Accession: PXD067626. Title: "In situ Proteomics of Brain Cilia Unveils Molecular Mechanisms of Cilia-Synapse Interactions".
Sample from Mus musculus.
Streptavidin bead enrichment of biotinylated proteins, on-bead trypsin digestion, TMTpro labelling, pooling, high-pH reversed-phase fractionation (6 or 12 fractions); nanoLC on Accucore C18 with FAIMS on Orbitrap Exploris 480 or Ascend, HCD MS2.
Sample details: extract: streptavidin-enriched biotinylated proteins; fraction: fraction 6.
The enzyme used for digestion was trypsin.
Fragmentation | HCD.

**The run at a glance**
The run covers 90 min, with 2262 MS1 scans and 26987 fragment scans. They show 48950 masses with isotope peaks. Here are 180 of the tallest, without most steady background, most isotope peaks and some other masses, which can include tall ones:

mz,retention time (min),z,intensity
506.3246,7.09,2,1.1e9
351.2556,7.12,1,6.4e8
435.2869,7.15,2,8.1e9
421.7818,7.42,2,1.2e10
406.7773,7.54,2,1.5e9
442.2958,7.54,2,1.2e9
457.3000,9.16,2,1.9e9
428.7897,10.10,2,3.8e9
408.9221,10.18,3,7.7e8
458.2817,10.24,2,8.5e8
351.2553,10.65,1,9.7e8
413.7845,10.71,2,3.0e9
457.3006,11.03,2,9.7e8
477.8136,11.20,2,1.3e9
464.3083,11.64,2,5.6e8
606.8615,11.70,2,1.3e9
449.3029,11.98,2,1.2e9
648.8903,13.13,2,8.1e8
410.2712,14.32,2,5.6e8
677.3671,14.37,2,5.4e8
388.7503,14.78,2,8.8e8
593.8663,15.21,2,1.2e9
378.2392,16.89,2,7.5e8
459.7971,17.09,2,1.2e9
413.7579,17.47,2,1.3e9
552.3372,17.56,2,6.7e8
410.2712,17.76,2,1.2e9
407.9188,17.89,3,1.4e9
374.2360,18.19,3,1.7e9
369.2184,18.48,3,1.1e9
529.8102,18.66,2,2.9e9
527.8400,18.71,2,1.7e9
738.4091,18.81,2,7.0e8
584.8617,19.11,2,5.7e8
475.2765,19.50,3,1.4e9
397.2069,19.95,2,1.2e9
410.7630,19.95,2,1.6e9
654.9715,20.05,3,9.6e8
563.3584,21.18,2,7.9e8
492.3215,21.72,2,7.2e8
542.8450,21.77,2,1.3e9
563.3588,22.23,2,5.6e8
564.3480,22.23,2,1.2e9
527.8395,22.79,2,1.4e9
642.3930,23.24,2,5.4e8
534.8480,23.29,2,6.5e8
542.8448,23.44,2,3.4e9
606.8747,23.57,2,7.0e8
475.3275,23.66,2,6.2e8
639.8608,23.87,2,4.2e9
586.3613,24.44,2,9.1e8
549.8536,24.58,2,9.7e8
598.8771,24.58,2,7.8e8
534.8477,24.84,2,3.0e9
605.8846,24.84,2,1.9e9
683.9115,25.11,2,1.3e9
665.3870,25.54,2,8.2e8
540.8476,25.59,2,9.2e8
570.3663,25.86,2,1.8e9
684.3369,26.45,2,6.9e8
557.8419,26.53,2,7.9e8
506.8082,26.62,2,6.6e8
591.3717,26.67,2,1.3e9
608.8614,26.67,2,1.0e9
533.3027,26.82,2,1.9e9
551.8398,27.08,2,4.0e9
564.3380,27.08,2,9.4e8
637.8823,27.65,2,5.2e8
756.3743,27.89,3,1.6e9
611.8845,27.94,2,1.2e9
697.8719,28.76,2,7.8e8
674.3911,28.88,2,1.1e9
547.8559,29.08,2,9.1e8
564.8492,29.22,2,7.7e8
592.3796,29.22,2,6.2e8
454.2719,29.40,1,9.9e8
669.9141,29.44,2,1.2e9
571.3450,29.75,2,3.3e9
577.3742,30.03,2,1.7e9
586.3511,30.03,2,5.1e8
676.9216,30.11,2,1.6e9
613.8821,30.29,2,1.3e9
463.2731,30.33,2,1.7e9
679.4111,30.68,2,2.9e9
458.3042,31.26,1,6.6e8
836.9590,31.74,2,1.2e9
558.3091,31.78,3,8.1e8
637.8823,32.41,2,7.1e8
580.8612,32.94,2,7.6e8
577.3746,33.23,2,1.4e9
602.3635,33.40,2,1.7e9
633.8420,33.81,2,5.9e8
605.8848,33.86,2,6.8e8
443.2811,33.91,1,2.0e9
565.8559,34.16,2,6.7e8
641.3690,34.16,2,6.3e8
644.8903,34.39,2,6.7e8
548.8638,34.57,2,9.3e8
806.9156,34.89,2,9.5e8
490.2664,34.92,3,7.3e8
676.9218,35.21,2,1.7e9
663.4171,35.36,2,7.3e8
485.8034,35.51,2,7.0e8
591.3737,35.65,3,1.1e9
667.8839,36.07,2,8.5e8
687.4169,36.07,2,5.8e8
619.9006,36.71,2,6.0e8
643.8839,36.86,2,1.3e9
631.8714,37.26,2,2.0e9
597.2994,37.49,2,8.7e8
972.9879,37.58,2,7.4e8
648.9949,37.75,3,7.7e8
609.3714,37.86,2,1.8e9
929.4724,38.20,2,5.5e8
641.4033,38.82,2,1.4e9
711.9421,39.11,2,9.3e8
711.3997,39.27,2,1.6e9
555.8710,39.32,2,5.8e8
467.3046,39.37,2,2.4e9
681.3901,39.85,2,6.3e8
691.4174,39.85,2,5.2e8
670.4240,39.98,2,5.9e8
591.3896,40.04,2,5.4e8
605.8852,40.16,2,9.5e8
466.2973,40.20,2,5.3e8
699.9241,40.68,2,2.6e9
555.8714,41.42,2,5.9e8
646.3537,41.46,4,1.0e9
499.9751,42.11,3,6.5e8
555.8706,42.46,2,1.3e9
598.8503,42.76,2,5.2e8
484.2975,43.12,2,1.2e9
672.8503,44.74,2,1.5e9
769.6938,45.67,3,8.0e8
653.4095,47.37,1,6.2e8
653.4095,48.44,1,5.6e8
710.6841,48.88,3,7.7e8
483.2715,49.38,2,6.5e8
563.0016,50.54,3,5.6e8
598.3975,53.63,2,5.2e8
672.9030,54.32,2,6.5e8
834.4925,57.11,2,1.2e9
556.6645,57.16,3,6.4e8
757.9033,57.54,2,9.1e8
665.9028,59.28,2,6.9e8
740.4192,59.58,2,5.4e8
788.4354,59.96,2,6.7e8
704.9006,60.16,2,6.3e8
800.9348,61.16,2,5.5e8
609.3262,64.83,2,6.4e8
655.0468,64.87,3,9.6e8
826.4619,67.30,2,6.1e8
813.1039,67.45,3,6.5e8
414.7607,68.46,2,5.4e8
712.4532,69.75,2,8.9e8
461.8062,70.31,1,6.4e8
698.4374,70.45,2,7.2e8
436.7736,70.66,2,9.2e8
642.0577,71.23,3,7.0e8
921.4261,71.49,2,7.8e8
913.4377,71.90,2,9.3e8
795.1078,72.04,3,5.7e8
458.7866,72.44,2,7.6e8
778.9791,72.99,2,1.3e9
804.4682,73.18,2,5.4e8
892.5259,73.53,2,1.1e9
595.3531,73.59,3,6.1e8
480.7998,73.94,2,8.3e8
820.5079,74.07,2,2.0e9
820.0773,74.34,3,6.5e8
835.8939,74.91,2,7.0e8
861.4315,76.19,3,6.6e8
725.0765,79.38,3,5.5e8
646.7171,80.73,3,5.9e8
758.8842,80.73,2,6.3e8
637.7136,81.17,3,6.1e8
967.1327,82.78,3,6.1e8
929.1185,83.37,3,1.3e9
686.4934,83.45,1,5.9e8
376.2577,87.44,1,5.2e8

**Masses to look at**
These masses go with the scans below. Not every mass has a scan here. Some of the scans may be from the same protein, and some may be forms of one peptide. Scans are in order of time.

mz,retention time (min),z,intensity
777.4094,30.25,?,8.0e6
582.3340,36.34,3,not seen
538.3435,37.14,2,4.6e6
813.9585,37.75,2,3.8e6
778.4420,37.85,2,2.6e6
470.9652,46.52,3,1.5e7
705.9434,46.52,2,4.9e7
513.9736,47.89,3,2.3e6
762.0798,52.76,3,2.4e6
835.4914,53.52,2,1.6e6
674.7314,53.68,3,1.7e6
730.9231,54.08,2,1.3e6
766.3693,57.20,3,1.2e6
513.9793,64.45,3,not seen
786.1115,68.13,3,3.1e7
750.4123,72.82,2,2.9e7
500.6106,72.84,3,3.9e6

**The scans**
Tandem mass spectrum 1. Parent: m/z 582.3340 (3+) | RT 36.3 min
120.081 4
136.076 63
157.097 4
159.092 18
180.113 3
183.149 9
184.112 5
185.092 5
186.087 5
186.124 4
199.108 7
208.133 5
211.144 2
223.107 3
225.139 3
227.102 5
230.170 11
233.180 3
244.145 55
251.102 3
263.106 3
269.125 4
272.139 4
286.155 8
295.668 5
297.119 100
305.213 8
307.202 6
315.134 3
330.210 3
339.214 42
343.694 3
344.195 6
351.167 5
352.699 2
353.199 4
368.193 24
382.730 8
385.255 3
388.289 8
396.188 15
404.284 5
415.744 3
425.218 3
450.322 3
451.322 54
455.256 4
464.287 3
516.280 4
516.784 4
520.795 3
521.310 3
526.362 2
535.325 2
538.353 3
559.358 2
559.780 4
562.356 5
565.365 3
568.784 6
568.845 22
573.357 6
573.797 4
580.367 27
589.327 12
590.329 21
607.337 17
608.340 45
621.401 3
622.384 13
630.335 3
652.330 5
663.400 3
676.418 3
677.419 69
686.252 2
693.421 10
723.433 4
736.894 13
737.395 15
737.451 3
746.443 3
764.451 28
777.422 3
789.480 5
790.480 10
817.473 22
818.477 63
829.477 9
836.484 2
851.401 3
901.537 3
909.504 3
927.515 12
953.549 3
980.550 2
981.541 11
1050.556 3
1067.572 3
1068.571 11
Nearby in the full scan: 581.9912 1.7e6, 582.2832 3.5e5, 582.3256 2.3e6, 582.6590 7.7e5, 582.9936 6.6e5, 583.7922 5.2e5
Peak assignments: none made
Leading candidate: unassigned

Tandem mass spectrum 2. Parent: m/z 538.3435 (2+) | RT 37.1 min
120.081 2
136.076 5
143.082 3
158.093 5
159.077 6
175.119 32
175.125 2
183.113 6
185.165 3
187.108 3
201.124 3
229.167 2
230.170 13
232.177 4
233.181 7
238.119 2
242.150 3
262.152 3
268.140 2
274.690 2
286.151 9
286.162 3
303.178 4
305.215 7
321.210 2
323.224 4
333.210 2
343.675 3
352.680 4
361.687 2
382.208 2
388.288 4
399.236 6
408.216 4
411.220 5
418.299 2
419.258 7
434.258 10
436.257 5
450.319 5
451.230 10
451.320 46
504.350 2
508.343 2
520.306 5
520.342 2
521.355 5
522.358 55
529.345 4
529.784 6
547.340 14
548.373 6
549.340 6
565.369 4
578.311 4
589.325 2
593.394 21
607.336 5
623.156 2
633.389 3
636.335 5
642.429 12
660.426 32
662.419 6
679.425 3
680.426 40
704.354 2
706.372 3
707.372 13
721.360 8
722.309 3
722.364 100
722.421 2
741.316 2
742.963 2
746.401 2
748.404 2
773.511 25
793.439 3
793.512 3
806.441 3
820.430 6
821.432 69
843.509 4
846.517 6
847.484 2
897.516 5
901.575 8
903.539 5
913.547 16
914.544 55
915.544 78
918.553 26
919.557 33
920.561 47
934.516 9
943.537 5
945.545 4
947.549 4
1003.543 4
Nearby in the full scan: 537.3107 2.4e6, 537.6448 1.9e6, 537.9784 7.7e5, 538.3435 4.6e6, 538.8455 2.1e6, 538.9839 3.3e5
Peak assignments:
* 175.119 = y1 +R
* 303.178 = y3 +AG
* 529.345 = y5 +LI
* 642.429 = y6 +L
* 434.258 = b1 +(tmtpro)-E
* 547.340 = b2 +L
* 660.426 = b3 +L
* 773.511 = b4 +I
* 901.575 = b6 +AG
* 158.093 = y1-NH3
* 286.151 = y3-NH3
* 399.236 = y4-NH3
* 305.215 = whole tag
Leading candidate: (tmtpro)-ELLIAGR, fairly confident, 90%

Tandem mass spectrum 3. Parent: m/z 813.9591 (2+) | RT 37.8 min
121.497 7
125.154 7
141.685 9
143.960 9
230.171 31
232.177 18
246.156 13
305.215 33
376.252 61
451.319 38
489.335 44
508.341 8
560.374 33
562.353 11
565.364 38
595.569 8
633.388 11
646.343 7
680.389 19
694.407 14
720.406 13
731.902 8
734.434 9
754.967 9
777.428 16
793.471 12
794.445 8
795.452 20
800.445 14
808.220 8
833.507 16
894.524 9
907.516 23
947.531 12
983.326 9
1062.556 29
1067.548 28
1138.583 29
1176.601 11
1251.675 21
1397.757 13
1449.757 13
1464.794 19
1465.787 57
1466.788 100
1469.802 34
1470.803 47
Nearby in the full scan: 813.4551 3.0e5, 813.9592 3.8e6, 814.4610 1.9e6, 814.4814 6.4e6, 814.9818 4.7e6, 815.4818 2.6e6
Peak assignments:
* 451.319 = y1 +K(tmtpro)
* 565.364 = y2 +N
* 680.389 = y3 +D
* 793.471 = y4 +L
* 907.516 = y6 +GG
* 1067.548 = y7 +C(cam)
* 1138.583 = y8 +A
* 1251.675 = y9 +I
* 376.252 = b1 +(tmtpro)-A
* 489.335 = b2 +I
* 560.374 = b3 +A
* 720.406 = b4 +C(cam)
* 777.428 = b5 +G
* 947.531 = b7 +GL
* 1062.556 = b8 +D
* 1176.601 = b9 +N
* 305.215 = whole tag
Leading candidate: (tmtpro)-AIAC(cam)GGLDNK(tmtpro), confident, 99%

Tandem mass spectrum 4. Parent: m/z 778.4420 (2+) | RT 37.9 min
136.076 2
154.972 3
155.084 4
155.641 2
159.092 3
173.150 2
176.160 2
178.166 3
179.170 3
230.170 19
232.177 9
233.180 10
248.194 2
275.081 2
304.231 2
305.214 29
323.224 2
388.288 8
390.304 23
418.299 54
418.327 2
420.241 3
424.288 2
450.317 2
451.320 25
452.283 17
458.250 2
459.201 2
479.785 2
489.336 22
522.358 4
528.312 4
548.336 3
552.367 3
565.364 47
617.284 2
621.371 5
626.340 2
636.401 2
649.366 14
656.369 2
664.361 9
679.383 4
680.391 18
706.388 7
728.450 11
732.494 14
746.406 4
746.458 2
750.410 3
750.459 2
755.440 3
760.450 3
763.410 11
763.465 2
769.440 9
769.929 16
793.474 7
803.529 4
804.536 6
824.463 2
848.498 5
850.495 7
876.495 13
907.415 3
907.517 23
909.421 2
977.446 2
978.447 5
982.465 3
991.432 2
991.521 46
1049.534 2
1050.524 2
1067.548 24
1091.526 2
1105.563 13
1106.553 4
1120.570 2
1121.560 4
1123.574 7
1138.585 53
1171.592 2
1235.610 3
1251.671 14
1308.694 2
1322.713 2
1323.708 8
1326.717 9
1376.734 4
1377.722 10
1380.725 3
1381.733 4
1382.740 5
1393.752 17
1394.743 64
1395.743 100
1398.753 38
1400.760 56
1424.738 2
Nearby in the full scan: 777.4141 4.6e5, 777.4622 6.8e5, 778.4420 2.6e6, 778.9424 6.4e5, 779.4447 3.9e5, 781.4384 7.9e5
Against scan 3, this peptide measures about 71.03 Da lighter. The peaks in common include scan 3's y1, y2, y3, y4, y6, y7 and y8. Shifted by that mass: that scan's b2 to 418.299 (b1 here), b3 to 489.336 (b2 here), b4 to 649.366 (b3 here), b5 to 706.388 (b4 here), b7 to 876.495 (b6 here).
Peak assignments:
* 451.320 = y1 +K(tmtpro)
* 565.364 = y2 +N
* 680.391 = y3 +D
* 793.474 = y4 +L
* 850.495 = y5 +G
* 907.517 = y6 +G
* 1067.548 = y7 +C(cam)
* 1138.585 = y8 +A
* 418.299 = b1 +(tmtpro)-I
* 489.336 = b2 +A
* 649.366 = b3 +C(cam)
* 706.388 = b4 +G
* 763.410 = b5 +G
* 876.495 = b6 +L
* 991.521 = b7 +D
* 1105.563 = b8 +N
* 548.336 = y2-NH3
* 1049.534 = y7-H2O
* 1050.524 = y7-NH3
* 1120.570 = y8-H2O
* 1121.560 = y8-NH3
* 390.304 = a1
* 621.371 = a3
* 848.498 = a6
* 769.440 = prec-H2O 2+
* 769.929 = prec-NH3 2+
* 275.081 = internal-C(cam)GG
* 305.214 = whole tag
Leading candidate: (tmtpro)-IAC(cam)GGLDNK(tmtpro), confident, 99%

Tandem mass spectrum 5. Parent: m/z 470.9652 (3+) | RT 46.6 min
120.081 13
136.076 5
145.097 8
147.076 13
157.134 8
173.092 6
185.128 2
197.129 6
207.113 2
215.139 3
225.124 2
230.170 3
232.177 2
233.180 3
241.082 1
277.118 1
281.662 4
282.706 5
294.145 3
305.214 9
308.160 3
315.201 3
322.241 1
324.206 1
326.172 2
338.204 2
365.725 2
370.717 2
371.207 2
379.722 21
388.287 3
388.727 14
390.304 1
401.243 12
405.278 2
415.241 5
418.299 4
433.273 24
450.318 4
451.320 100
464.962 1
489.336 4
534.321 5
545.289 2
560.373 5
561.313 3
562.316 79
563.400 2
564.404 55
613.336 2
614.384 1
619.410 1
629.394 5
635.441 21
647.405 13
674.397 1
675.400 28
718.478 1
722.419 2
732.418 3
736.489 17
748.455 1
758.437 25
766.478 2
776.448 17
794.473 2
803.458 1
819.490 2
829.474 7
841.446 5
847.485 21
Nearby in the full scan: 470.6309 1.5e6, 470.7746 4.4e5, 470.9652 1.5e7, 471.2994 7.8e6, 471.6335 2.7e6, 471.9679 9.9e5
Peak assignments:
* 451.320 = y1 +K(tmtpro)
* 564.404 = y2 +L
* 282.706 = y2 2+
* 635.441 = y3 +A
* 736.489 = y4 +T
* 433.273 = b1 +(tmtpro)-Q
* 562.316 = b2 +E
* 675.400 = b3 +L
* 776.448 = b4 +T
* 847.485 = b5 +A
* 718.478 = y4-H2O
* 545.289 = b2-NH3
* 758.437 = b4-H2O
* 829.474 = b5-H2O
* 405.278 = a1
* 534.321 = a2
* 647.405 = a3
* 748.455 = a4
* 819.490 = a5
* 464.962 = prec-H2O 3+
* 145.097 = internal-TA-CO
* 157.134 = internal-AL-CO
* 173.092 = internal-TA
* 185.128 = internal-AL
* 197.129 = internal-LT-H2O
* 215.139 = internal-LT
* 305.214 = whole tag
Leading candidate: (tmtpro)-QELTALK(tmtpro), confident, 99%

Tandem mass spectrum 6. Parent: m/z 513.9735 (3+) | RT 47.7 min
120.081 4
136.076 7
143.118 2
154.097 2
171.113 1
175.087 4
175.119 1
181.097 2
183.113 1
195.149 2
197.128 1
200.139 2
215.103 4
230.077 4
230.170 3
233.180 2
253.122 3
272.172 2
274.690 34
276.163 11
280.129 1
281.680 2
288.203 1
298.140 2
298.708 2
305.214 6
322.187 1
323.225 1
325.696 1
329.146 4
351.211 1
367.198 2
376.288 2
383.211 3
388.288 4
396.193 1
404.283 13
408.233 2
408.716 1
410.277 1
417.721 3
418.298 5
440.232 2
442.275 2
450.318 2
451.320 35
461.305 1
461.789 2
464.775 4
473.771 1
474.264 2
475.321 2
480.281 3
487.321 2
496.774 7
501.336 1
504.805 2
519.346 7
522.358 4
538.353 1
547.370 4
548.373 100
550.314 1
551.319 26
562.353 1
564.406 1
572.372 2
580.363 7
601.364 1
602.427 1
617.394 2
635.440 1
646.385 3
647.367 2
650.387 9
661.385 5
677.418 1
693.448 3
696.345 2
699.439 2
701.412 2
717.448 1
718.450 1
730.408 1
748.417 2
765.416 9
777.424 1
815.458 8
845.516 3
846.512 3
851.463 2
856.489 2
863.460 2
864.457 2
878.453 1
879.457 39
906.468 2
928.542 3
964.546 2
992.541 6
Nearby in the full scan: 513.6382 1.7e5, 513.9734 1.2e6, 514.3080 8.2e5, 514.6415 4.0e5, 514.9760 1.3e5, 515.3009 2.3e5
Peak assignments:
* 451.320 = y1 +K(tmtpro)
* 548.373 = y2 +P
* 274.690 = y2 2+
* 404.283 = b1 +(tmtpro)-V
* 551.319 = b2 +M(ox)
* 650.387 = b3 +V
* 765.416 = b4 +D
* 879.457 = b5 +N
* 992.541 = b6 +I
* 487.321 = b2-CH4SO
* 701.412 = b4-CH4SO
* 815.458 = b5-CH4SO
* 928.542 = b6-CH4SO
* 376.288 = a1
* 851.463 = a5
* 964.546 = a6
* 215.103 = internal-VD
* 230.077 = internal-DN
* 329.146 = internal-VDN
* 305.214 = whole tag
Leading candidate: (tmtpro)-VM(ox)VDNIPK(tmtpro), confident, 99%

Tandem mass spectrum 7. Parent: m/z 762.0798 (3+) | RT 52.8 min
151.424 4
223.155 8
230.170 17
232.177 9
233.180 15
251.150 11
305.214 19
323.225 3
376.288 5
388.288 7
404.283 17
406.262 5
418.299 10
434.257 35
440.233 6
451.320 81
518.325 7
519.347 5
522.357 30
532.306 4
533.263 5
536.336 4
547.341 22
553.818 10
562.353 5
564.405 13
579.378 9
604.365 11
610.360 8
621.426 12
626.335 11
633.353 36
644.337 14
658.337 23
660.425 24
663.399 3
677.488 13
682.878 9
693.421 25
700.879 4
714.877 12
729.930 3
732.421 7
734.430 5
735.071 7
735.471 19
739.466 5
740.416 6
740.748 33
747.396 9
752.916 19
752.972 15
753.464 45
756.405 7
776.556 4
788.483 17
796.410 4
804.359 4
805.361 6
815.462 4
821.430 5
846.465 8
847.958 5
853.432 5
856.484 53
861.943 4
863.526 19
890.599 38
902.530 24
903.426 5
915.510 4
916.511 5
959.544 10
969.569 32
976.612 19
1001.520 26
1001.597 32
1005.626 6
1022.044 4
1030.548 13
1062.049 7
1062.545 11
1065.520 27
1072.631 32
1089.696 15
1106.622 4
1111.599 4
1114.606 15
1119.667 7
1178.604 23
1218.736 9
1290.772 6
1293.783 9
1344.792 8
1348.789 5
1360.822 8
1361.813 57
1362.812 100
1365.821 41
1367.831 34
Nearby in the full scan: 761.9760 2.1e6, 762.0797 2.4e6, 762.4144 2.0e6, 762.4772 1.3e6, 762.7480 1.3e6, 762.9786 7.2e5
Peak assignments:
* 451.320 = y1 +K(tmtpro)
* 579.378 = y2 +Q
* 693.421 = y3 +N
* 856.484 = y4 +Y
* 969.569 = y5 +L
* 1106.622 = y6 +H
* 553.818 = y6 2+
* 610.360 = y7 2+ +L
* 418.299 = b1 +(tmtpro)-L
* 604.365 = b3 +GE
* 732.421 = b4 +Q
* 1065.520 = b7 +M(ox)AD
* 1178.604 = b8 +L
* 658.337 = b9 2+ +H
* 714.877 = b10 2+ +L
* 796.410 = b11 2+ +Y
* 853.432 = b12 2+ +N
* 562.353 = y2-NH3
* 815.462 = b5-CH4SO
* 1001.520 = b7-CH4SO
* 1114.606 = b8-CH4SO
* 740.748 = prec-CH4SO 3+
* 756.405 = prec-NH3 3+
* 305.214 = whole tag
Leading candidate: (tmtpro)-LGEQM(ox)ADLHLYNQK(tmtpro), confident, 98%

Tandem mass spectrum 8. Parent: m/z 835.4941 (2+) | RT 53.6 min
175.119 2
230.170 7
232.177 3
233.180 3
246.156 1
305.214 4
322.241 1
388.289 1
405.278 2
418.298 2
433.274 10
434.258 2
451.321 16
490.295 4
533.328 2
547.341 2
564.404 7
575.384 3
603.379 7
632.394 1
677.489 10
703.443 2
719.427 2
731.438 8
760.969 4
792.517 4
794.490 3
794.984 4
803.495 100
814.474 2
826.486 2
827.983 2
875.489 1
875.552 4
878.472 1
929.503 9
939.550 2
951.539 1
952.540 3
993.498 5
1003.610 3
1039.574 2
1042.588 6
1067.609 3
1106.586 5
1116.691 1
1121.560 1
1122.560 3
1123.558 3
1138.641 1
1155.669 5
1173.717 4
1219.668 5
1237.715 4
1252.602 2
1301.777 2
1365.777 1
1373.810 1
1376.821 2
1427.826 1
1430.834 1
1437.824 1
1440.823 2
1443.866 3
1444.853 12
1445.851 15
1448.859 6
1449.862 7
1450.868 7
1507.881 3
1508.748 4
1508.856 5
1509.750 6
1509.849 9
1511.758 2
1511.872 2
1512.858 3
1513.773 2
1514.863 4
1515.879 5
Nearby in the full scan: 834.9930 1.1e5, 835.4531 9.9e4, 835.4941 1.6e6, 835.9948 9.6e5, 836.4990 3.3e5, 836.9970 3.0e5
Peak assignments:
* 451.321 = y1 +K(tmtpro)
* 564.404 = y2 +L
* 677.489 = y3 +I
* 792.517 = y4 +D
* 939.550 = y5 +M(ox)
* 1067.609 = y6 +Q
* 1237.715 = y8 +GL
* 433.274 = b1 +(tmtpro)-Q
* 490.295 = b2 +G
* 603.379 = b3 +L
* 731.438 = b4 +Q
* 878.472 = b5 +M(ox)
* 993.498 = b6 +D
* 1106.586 = b7 +I
* 1219.668 = b8 +L
* 875.552 = y5-CH4SO
* 1003.610 = y6-CH4SO
* 1116.691 = y7-CH4SO
* 1173.717 = y8-CH4SO
* 814.474 = b5-CH4SO
* 929.503 = b6-CH4SO
* 1042.588 = b7-CH4SO
* 1155.669 = b8-CH4SO
* 405.278 = a1
* 575.384 = a3
* 703.443 = a4
* 803.495 = prec-CH4SO 2+
* 826.486 = prec-H2O 2+
* 305.214 = whole tag
Leading candidate: (tmtpro)-QGLQM(ox)DILK(tmtpro), confident, 99%

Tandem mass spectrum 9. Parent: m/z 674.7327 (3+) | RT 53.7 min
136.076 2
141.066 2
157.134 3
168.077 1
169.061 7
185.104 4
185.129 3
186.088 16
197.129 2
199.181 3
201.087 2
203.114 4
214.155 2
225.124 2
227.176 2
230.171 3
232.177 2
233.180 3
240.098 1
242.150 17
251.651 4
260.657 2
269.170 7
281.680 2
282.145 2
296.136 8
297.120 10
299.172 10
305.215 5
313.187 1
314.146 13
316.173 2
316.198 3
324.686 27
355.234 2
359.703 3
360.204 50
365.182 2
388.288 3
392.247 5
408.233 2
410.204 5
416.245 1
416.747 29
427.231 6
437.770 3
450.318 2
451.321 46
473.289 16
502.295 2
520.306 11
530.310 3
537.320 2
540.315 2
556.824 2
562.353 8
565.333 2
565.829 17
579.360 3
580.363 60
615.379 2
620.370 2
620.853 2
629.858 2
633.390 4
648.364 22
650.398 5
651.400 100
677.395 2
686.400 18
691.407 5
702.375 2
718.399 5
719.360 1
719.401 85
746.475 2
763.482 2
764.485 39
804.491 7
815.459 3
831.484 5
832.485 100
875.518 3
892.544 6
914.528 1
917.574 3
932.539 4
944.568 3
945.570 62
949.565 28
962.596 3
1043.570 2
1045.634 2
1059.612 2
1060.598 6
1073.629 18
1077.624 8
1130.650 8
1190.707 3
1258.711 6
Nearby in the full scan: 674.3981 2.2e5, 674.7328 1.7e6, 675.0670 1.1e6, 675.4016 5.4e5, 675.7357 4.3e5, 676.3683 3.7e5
Peak assignments:
* 451.321 = y1 +K(tmtpro)
* 580.363 = y2 +E
* 651.400 = y3 +A
* 764.485 = y4 +L
* 892.544 = y5 +Q
* 949.565 = y6 +G
* 1077.624 = y7 +Q
* 1190.707 = y8 +L
* 392.247 = b1 +(tmtpro)-S
* 520.306 = b2 +Q
* 648.364 = b3 +Q
* 719.401 = b4 +A
* 832.485 = b5 +L
* 945.570 = b6 +L
* 1073.629 = b7 +Q
* 1130.650 = b8 +G
* 1258.711 = b9 +Q
* 562.353 = y2-H2O
* 281.680 = y2-H2O 2+
* 633.390 = y3-H2O
* 746.475 = y4-H2O
* 875.518 = y5-NH3
* 437.770 = y5-H2O 2+
* 932.539 = y6-NH3
* 1059.612 = y7-H2O
* 1060.598 = y7-NH3
* 530.310 = y7-H2O 2+
* 502.295 = b2-H2O
* 702.375 = b4-NH3
* 815.459 = b5-NH3
* 620.370 = a3
* 691.407 = a4
* 804.491 = a5
* 917.574 = a6
* 1045.634 = a7
* 157.134 = internal-AL-CO
* 185.129 = internal-AL
* 186.088 = internal-QG
* 199.181 = internal-LL-CO
* 201.087 = internal-AE
* 214.155 = internal-LQ-CO
* 227.176 = internal-LL
* 242.150 = internal-LQ
* 299.172 = internal-LQG
* 313.187 = internal-QAL
* 314.146 = internal-QGQ
* 355.234 = internal-LLQ
* 427.231 = internal-LQGQ
* 305.215 = whole tag
Leading candidate: (tmtpro)-SQQALLQGQLAEK(tmtpro), confident, 99%

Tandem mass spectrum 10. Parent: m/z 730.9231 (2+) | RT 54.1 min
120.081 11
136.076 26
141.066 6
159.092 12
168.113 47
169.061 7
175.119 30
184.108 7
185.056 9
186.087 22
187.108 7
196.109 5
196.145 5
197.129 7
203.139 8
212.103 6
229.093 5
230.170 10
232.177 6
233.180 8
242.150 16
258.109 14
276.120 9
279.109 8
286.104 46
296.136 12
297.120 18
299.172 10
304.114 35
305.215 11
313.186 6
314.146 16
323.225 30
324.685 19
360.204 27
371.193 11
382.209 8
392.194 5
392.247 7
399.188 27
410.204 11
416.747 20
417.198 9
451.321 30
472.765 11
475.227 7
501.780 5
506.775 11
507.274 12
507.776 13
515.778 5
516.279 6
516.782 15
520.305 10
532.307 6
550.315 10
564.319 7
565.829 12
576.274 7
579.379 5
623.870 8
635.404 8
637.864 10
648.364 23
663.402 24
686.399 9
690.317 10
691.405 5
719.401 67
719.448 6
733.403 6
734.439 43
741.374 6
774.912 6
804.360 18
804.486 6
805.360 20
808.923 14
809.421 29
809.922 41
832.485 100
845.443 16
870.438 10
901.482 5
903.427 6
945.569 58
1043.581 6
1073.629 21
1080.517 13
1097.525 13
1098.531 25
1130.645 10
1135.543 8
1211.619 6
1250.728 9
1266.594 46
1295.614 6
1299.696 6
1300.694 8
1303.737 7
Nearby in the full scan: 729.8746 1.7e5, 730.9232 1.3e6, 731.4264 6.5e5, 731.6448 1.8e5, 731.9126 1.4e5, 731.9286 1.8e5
Relative to scan 9, this peptide measures about 561.34 Da lighter. Recurring here: that scan's b1, b2, b3, b4, b5, b6, b7 and b8. Moved by the same mass: that scan's y4 to 203.139 (y2 here), y7 to 516.279 (y5 here).
Peak assignments:
* 203.139 = y2 +LA
* 516.279 = y5 +QGQ
* 392.247 = b1 +(tmtpro)-S
* 520.305 = b2 +Q
* 648.364 = b3 +Q
* 719.401 = b4 +A
* 832.485 = b5 +L
* 945.569 = b6 +L
* 1073.629 = b7 +Q
* 1130.645 = b8 +G
* 313.186 = y3-H2O
* 371.193 = y4-NH3
* 691.405 = a4
* 804.486 = a5
* 299.172 = internal-LQG
* 314.146 = internal-QGQ
* 305.215 = whole tag
Leading candidate: (tmtpro)-SQQALLQGQLA, confident, 99%

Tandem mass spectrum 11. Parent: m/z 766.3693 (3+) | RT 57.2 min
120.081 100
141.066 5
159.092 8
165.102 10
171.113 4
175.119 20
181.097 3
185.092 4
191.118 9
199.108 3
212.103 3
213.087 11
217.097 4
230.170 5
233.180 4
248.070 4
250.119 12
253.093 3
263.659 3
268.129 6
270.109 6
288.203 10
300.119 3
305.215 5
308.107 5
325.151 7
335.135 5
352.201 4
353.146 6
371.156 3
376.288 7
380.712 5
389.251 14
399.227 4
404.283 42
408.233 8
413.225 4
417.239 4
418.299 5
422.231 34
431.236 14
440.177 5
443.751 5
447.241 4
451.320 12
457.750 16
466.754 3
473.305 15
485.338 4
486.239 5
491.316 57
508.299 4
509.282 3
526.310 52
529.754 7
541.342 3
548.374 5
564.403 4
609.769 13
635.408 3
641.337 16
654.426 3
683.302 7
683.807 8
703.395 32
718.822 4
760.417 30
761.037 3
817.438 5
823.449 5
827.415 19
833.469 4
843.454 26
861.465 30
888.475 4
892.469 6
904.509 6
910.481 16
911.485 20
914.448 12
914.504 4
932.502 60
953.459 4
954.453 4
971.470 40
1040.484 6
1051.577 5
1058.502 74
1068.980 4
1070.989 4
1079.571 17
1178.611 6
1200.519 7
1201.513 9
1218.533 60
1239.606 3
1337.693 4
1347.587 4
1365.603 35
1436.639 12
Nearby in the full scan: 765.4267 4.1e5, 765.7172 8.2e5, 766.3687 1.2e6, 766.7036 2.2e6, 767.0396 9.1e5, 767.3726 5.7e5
Peak assignments:
* 175.119 = y1 +R
* 288.203 = y2 +L
* 389.251 = y3 +T
* 526.310 = y4 +H
* 263.659 = y4 2+
* 641.337 = y5 +D
* 827.415 = y6 +W
* 914.448 = y7 +S
* 971.470 = y8 +G
* 486.239 = y8 2+
* 1058.502 = y9 +S
* 529.754 = y9 2+
* 1218.533 = y10 +C(cam)
* 609.769 = y10 2+
* 1365.603 = y11 +F
* 683.302 = y11 2+
* 1436.639 = y12 +A
* 718.822 = y12 2+
* 404.283 = b1 +(tmtpro)-V
* 491.316 = b2 +S
* 703.395 = b4 +PD
* 760.417 = b5 +G
* 861.465 = b6 +T
* 932.502 = b7 +A
* 1079.571 = b8 +F
* 1239.606 = b9 +C(cam)
* 508.299 = y4-H2O
* 509.282 = y4-NH3
* 953.459 = y8-H2O
* 954.453 = y8-NH3
* 1040.484 = y9-H2O
* 1200.519 = y10-H2O
* 1201.513 = y10-NH3
* 1347.587 = y11-H2O
* 473.305 = b2-H2O
* 843.454 = b6-H2O
* 376.288 = a1
* 833.469 = a6
* 904.509 = a7
* 1051.577 = a8
* 185.092 = internal-SP
* 213.087 = internal-PD
* 248.070 = internal-C(cam)S
* 253.093 = internal-DH
* 270.109 = internal-PDG
* 300.119 = internal-SPD
* 308.107 = internal-FC(cam)
* 352.201 = internal-HTL
* 371.156 = internal-PDGT
* 120.081 = imm(F)
* 159.092 = imm(W)
* 305.215 = whole tag
* 683.807 = y11 2+ 13C
Leading candidate: (tmtpro)-VSPDGTAFC(cam)SGSWDHTLR, confident, 99%

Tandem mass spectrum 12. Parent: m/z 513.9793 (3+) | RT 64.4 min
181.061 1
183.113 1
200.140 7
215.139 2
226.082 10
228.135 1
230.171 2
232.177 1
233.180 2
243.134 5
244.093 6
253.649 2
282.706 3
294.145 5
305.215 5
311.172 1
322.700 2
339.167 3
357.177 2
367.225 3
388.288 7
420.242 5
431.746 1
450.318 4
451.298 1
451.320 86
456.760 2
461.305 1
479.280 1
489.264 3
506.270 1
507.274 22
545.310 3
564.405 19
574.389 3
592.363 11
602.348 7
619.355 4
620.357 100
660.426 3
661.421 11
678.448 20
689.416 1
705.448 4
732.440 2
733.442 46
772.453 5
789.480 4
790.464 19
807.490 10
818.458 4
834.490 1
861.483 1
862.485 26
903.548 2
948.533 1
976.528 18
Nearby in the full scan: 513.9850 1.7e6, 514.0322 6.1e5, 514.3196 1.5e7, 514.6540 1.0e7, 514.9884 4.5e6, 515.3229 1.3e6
Peak assignments:
* 451.320 = y1 +K(tmtpro)
* 564.405 = y2 +L
* 282.706 = y2 2+
* 678.448 = y3 +N
* 807.490 = y4 +E
* 420.242 = b1 +(tmtpro)-D
* 507.274 = b2 +S
* 620.357 = b3 +L
* 733.442 = b4 +I
* 862.485 = b5 +E
* 976.528 = b6 +N
* 661.421 = y3-NH3
* 789.480 = y4-H2O
* 790.464 = y4-NH3
* 903.548 = y5-NH3
* 489.264 = b2-H2O
* 602.348 = b3-H2O
* 479.280 = a2
* 592.363 = a3
* 705.448 = a4
* 834.490 = a5
* 948.533 = a6
* 200.140 = internal-NL-CO
* 215.139 = internal-IE-CO
* 226.082 = internal-EN-H2O
* 228.135 = internal-NL
* 243.134 = internal-IE
* 244.093 = internal-EN
* 339.167 = internal-IEN-H2O
* 357.177 = internal-IEN
* 305.215 = whole tag
Leading candidate: (tmtpro)-DSLIENLK(tmtpro), confident, 99%

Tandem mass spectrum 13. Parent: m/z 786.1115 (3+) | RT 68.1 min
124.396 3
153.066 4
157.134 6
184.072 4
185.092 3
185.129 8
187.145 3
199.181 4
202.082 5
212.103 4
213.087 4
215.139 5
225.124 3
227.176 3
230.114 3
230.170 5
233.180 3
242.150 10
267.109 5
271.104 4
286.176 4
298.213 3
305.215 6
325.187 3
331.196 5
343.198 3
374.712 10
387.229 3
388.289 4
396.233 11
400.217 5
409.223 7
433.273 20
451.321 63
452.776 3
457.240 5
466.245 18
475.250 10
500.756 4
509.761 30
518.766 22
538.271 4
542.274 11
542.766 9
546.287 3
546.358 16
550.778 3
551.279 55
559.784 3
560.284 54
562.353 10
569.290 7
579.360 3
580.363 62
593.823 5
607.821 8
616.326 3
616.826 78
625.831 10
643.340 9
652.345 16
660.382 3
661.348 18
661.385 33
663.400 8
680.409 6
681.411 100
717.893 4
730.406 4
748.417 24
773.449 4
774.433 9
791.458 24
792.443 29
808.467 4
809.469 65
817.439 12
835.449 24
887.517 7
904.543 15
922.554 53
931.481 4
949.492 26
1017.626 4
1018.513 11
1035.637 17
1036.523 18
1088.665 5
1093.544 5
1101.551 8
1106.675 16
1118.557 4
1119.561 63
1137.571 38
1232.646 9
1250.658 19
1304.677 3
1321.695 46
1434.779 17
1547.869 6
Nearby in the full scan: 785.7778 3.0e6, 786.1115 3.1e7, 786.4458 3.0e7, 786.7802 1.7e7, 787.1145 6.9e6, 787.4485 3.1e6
Peak assignments:
* 451.321 = y1 +K(tmtpro)
* 580.363 = y2 +E
* 681.411 = y3 +T
* 809.469 = y4 +Q
* 922.554 = y5 +L
* 1035.637 = y6 +I
* 1106.675 = y7 +A
* 433.273 = b1 +(tmtpro)-Q
* 546.358 = b2 +L
* 661.385 = b3 +D
* 748.417 = b4 +S
* 835.449 = b5 +S
* 949.492 = b6 +N
* 1036.523 = b7 +S
* 1137.571 = b8 +T
* 1250.658 = b9 +I
* 1321.695 = b10 +A
* 1434.779 = b11 +I
* 1547.869 = b12 +L
* 562.353 = y2-H2O
* 663.400 = y3-H2O
* 791.458 = y4-H2O
* 792.443 = y4-NH3
* 396.233 = y4-H2O 2+
* 904.543 = y5-H2O
* 452.776 = y5-H2O 2+
* 1017.626 = y6-H2O
* 1088.665 = y7-H2O
* 730.406 = b4-H2O
* 817.439 = b5-H2O
* 931.481 = b6-H2O
* 1018.513 = b7-H2O
* 1119.561 = b8-H2O
* 1232.646 = b9-H2O
* 1304.677 = b10-NH3
* 157.134 = internal-IA-CO
* 184.072 = internal-SN-H2O
* 185.129 = internal-IA
* 187.145 = internal-TI-CO
* 199.181 = internal-IL-CO
* 202.082 = internal-SN
* 212.103 = internal-QT-H2O
* 215.139 = internal-TI
* 227.176 = internal-IL
* 230.114 = internal-QT
* 242.150 = internal-LQ
* 286.176 = internal-TIA
* 298.213 = internal-IAI
* 325.187 = internal-LQT-H2O
* 343.198 = internal-LQT
* 305.215 = whole tag
Leading candidate: (tmtpro)-QLDSSNSTIAILQTEK(tmtpro), confident, 99%

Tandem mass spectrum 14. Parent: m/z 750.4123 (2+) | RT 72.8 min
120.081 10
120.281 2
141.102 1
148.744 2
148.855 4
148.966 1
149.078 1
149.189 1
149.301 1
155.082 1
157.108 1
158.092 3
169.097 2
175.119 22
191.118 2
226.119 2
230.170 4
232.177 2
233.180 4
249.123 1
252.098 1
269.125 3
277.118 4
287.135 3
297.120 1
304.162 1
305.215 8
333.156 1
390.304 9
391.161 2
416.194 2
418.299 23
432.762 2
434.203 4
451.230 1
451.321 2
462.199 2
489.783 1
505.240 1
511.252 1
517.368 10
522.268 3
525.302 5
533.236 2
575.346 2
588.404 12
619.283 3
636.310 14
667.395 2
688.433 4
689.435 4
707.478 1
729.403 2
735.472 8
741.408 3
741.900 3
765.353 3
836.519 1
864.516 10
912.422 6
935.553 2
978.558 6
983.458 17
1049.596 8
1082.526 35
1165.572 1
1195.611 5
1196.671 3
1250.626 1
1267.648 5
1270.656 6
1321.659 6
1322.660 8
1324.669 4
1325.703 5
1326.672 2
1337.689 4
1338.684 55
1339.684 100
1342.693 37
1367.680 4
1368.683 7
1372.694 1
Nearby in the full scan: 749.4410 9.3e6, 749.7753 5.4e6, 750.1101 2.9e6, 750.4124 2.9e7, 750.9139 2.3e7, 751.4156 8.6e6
Peak assignments:
* 175.119 = y1 +R
* 304.162 = y2 +E
* 451.230 = y3 +F
* 522.268 = y4 +A
* 636.310 = y5 +N
* 765.353 = y6 +E
* 912.422 = y7 +F
* 983.458 = y8 +A
* 1082.526 = y9 +V
* 418.299 = b1 +(tmtpro)-I
* 517.368 = b2 +V
* 588.404 = b3 +A
* 735.472 = b4 +F
* 864.516 = b5 +E
* 978.558 = b6 +N
* 1049.596 = b7 +A
* 1196.671 = b8 +F
* 1325.703 = b9 +E
* 157.108 = y1-H2O
* 158.092 = y1-NH3
* 287.135 = y2-NH3
* 434.203 = y3-NH3
* 505.240 = y4-NH3
* 619.283 = y5-NH3
* 390.304 = a1
* 707.478 = a4
* 836.519 = a5
* 741.408 = prec-H2O 2+
* 741.900 = prec-NH3 2+
* 249.123 = internal-FE-CO
* 277.118 = internal-FE
* 333.156 = internal-NAF
* 391.161 = internal-FEN
* 462.199 = internal-AFEN
* 120.081 = imm(F)
* 305.215 = whole tag
Leading candidate: (tmtpro)-IVAFENAFER, confident, 99%

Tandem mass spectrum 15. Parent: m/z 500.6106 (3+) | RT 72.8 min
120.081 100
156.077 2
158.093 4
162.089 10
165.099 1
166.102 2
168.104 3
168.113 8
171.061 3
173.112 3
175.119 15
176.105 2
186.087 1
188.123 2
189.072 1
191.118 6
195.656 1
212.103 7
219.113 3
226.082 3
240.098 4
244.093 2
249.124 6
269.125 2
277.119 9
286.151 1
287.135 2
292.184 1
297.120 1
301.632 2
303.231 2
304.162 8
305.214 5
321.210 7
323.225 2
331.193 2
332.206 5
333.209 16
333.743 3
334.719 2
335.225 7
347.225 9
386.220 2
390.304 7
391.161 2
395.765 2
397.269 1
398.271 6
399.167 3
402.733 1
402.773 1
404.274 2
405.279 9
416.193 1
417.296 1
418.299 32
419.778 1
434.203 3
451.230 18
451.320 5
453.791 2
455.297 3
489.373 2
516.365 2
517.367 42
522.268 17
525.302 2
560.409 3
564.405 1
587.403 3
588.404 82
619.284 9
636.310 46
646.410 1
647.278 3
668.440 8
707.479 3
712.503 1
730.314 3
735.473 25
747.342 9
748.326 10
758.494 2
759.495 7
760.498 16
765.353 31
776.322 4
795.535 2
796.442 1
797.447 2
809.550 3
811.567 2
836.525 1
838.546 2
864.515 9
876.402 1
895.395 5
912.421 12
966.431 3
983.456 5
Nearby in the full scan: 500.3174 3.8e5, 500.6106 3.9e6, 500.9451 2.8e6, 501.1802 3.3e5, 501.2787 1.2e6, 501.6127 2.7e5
Same neutral mass as scan 14, at another charge and at about the same time. Shared peaks include that scan's y1, y2, y3, y4, y5, y6, y7 and y8.
Peak assignments:
* 175.119 = y1 +R
* 304.162 = y2 +E
* 451.230 = y3 +F
* 522.268 = y4 +A
* 636.310 = y5 +N
* 765.353 = y6 +E
* 912.421 = y7 +F
* 983.456 = y8 +A
* 418.299 = b1 +(tmtpro)-I
* 517.367 = b2 +V
* 588.404 = b3 +A
* 735.473 = b4 +F
* 864.515 = b5 +E
* 158.093 = y1-NH3
* 286.151 = y2-H2O
* 287.135 = y2-NH3
* 434.203 = y3-NH3
* 619.284 = y5-NH3
* 747.342 = y6-H2O
* 748.326 = y6-NH3
* 895.395 = y7-NH3
* 966.431 = y8-NH3
* 390.304 = a1
* 489.373 = a2
* 560.409 = a3
* 707.479 = a4
* 836.525 = a5
* 186.087 = internal-NA
* 191.118 = internal-AF-CO
* 219.113 = internal-AF
* 226.082 = internal-EN-H2O
* 244.093 = internal-EN
* 249.124 = internal-FE-CO
* 277.119 = internal-FE
* 391.161 = internal-FEN
* 120.081 = imm(F)
* 305.214 = whole tag
Leading candidate: (tmtpro)-IVAFENAFER, confident, 99%

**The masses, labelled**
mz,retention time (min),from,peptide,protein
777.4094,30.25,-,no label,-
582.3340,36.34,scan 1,no label,-
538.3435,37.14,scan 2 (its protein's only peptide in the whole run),(tmtpro)-ELLIAGR,Slc5a4a (rests on one peptide)
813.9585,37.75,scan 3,(tmtpro)-AIAC(cam)GGLDNK(tmtpro),Gnb5
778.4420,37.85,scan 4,(tmtpro)-IAC(cam)GGLDNK(tmtpro),Gnb5
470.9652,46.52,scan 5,(tmtpro)-QELTALK(tmtpro),Uso1
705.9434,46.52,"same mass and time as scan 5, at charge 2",(tmtpro)-QELTALK(tmtpro),Uso1
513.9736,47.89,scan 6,(tmtpro)-VM(ox)VDNIPK(tmtpro),Exoc6b
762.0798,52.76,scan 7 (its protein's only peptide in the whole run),(tmtpro)-LGEQM(ox)ADLHLYNQK(tmtpro),Fn3k (rests on one peptide)
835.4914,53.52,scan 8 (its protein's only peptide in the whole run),(tmtpro)-QGLQM(ox)DILK(tmtpro),Slc32a1 (rests on one peptide)
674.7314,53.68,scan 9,(tmtpro)-SQQALLQGQLAEK(tmtpro),Uso1
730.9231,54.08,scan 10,(tmtpro)-SQQALLQGQLA,Uso1
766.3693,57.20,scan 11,(tmtpro)-VSPDGTAFC(cam)SGSWDHTLR,Gnb5
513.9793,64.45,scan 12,(tmtpro)-DSLIENLK(tmtpro),Uso1
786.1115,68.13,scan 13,(tmtpro)-QLDSSNSTIAILQTEK(tmtpro),Uso1
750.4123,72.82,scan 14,(tmtpro)-IVAFENAFER,Uso1
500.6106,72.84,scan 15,(tmtpro)-IVAFENAFER,Uso1

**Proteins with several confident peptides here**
- Scans 3, 4 and 11: 3 peptides of Guanine nucleotide-binding protein subunit beta-5 (Gnb5, P62881). These scans cover residues 161-170 and 375-392 of its 395 residues.
- Scans 5, 9, 10, 12, 13, 14 and 15: 6 peptides of General vesicular transport factor p115 (Uso1, Q9Z1Z0). These scans cover residues 203-212, 744-764, 792-798 and 877-892 of its 959 residues.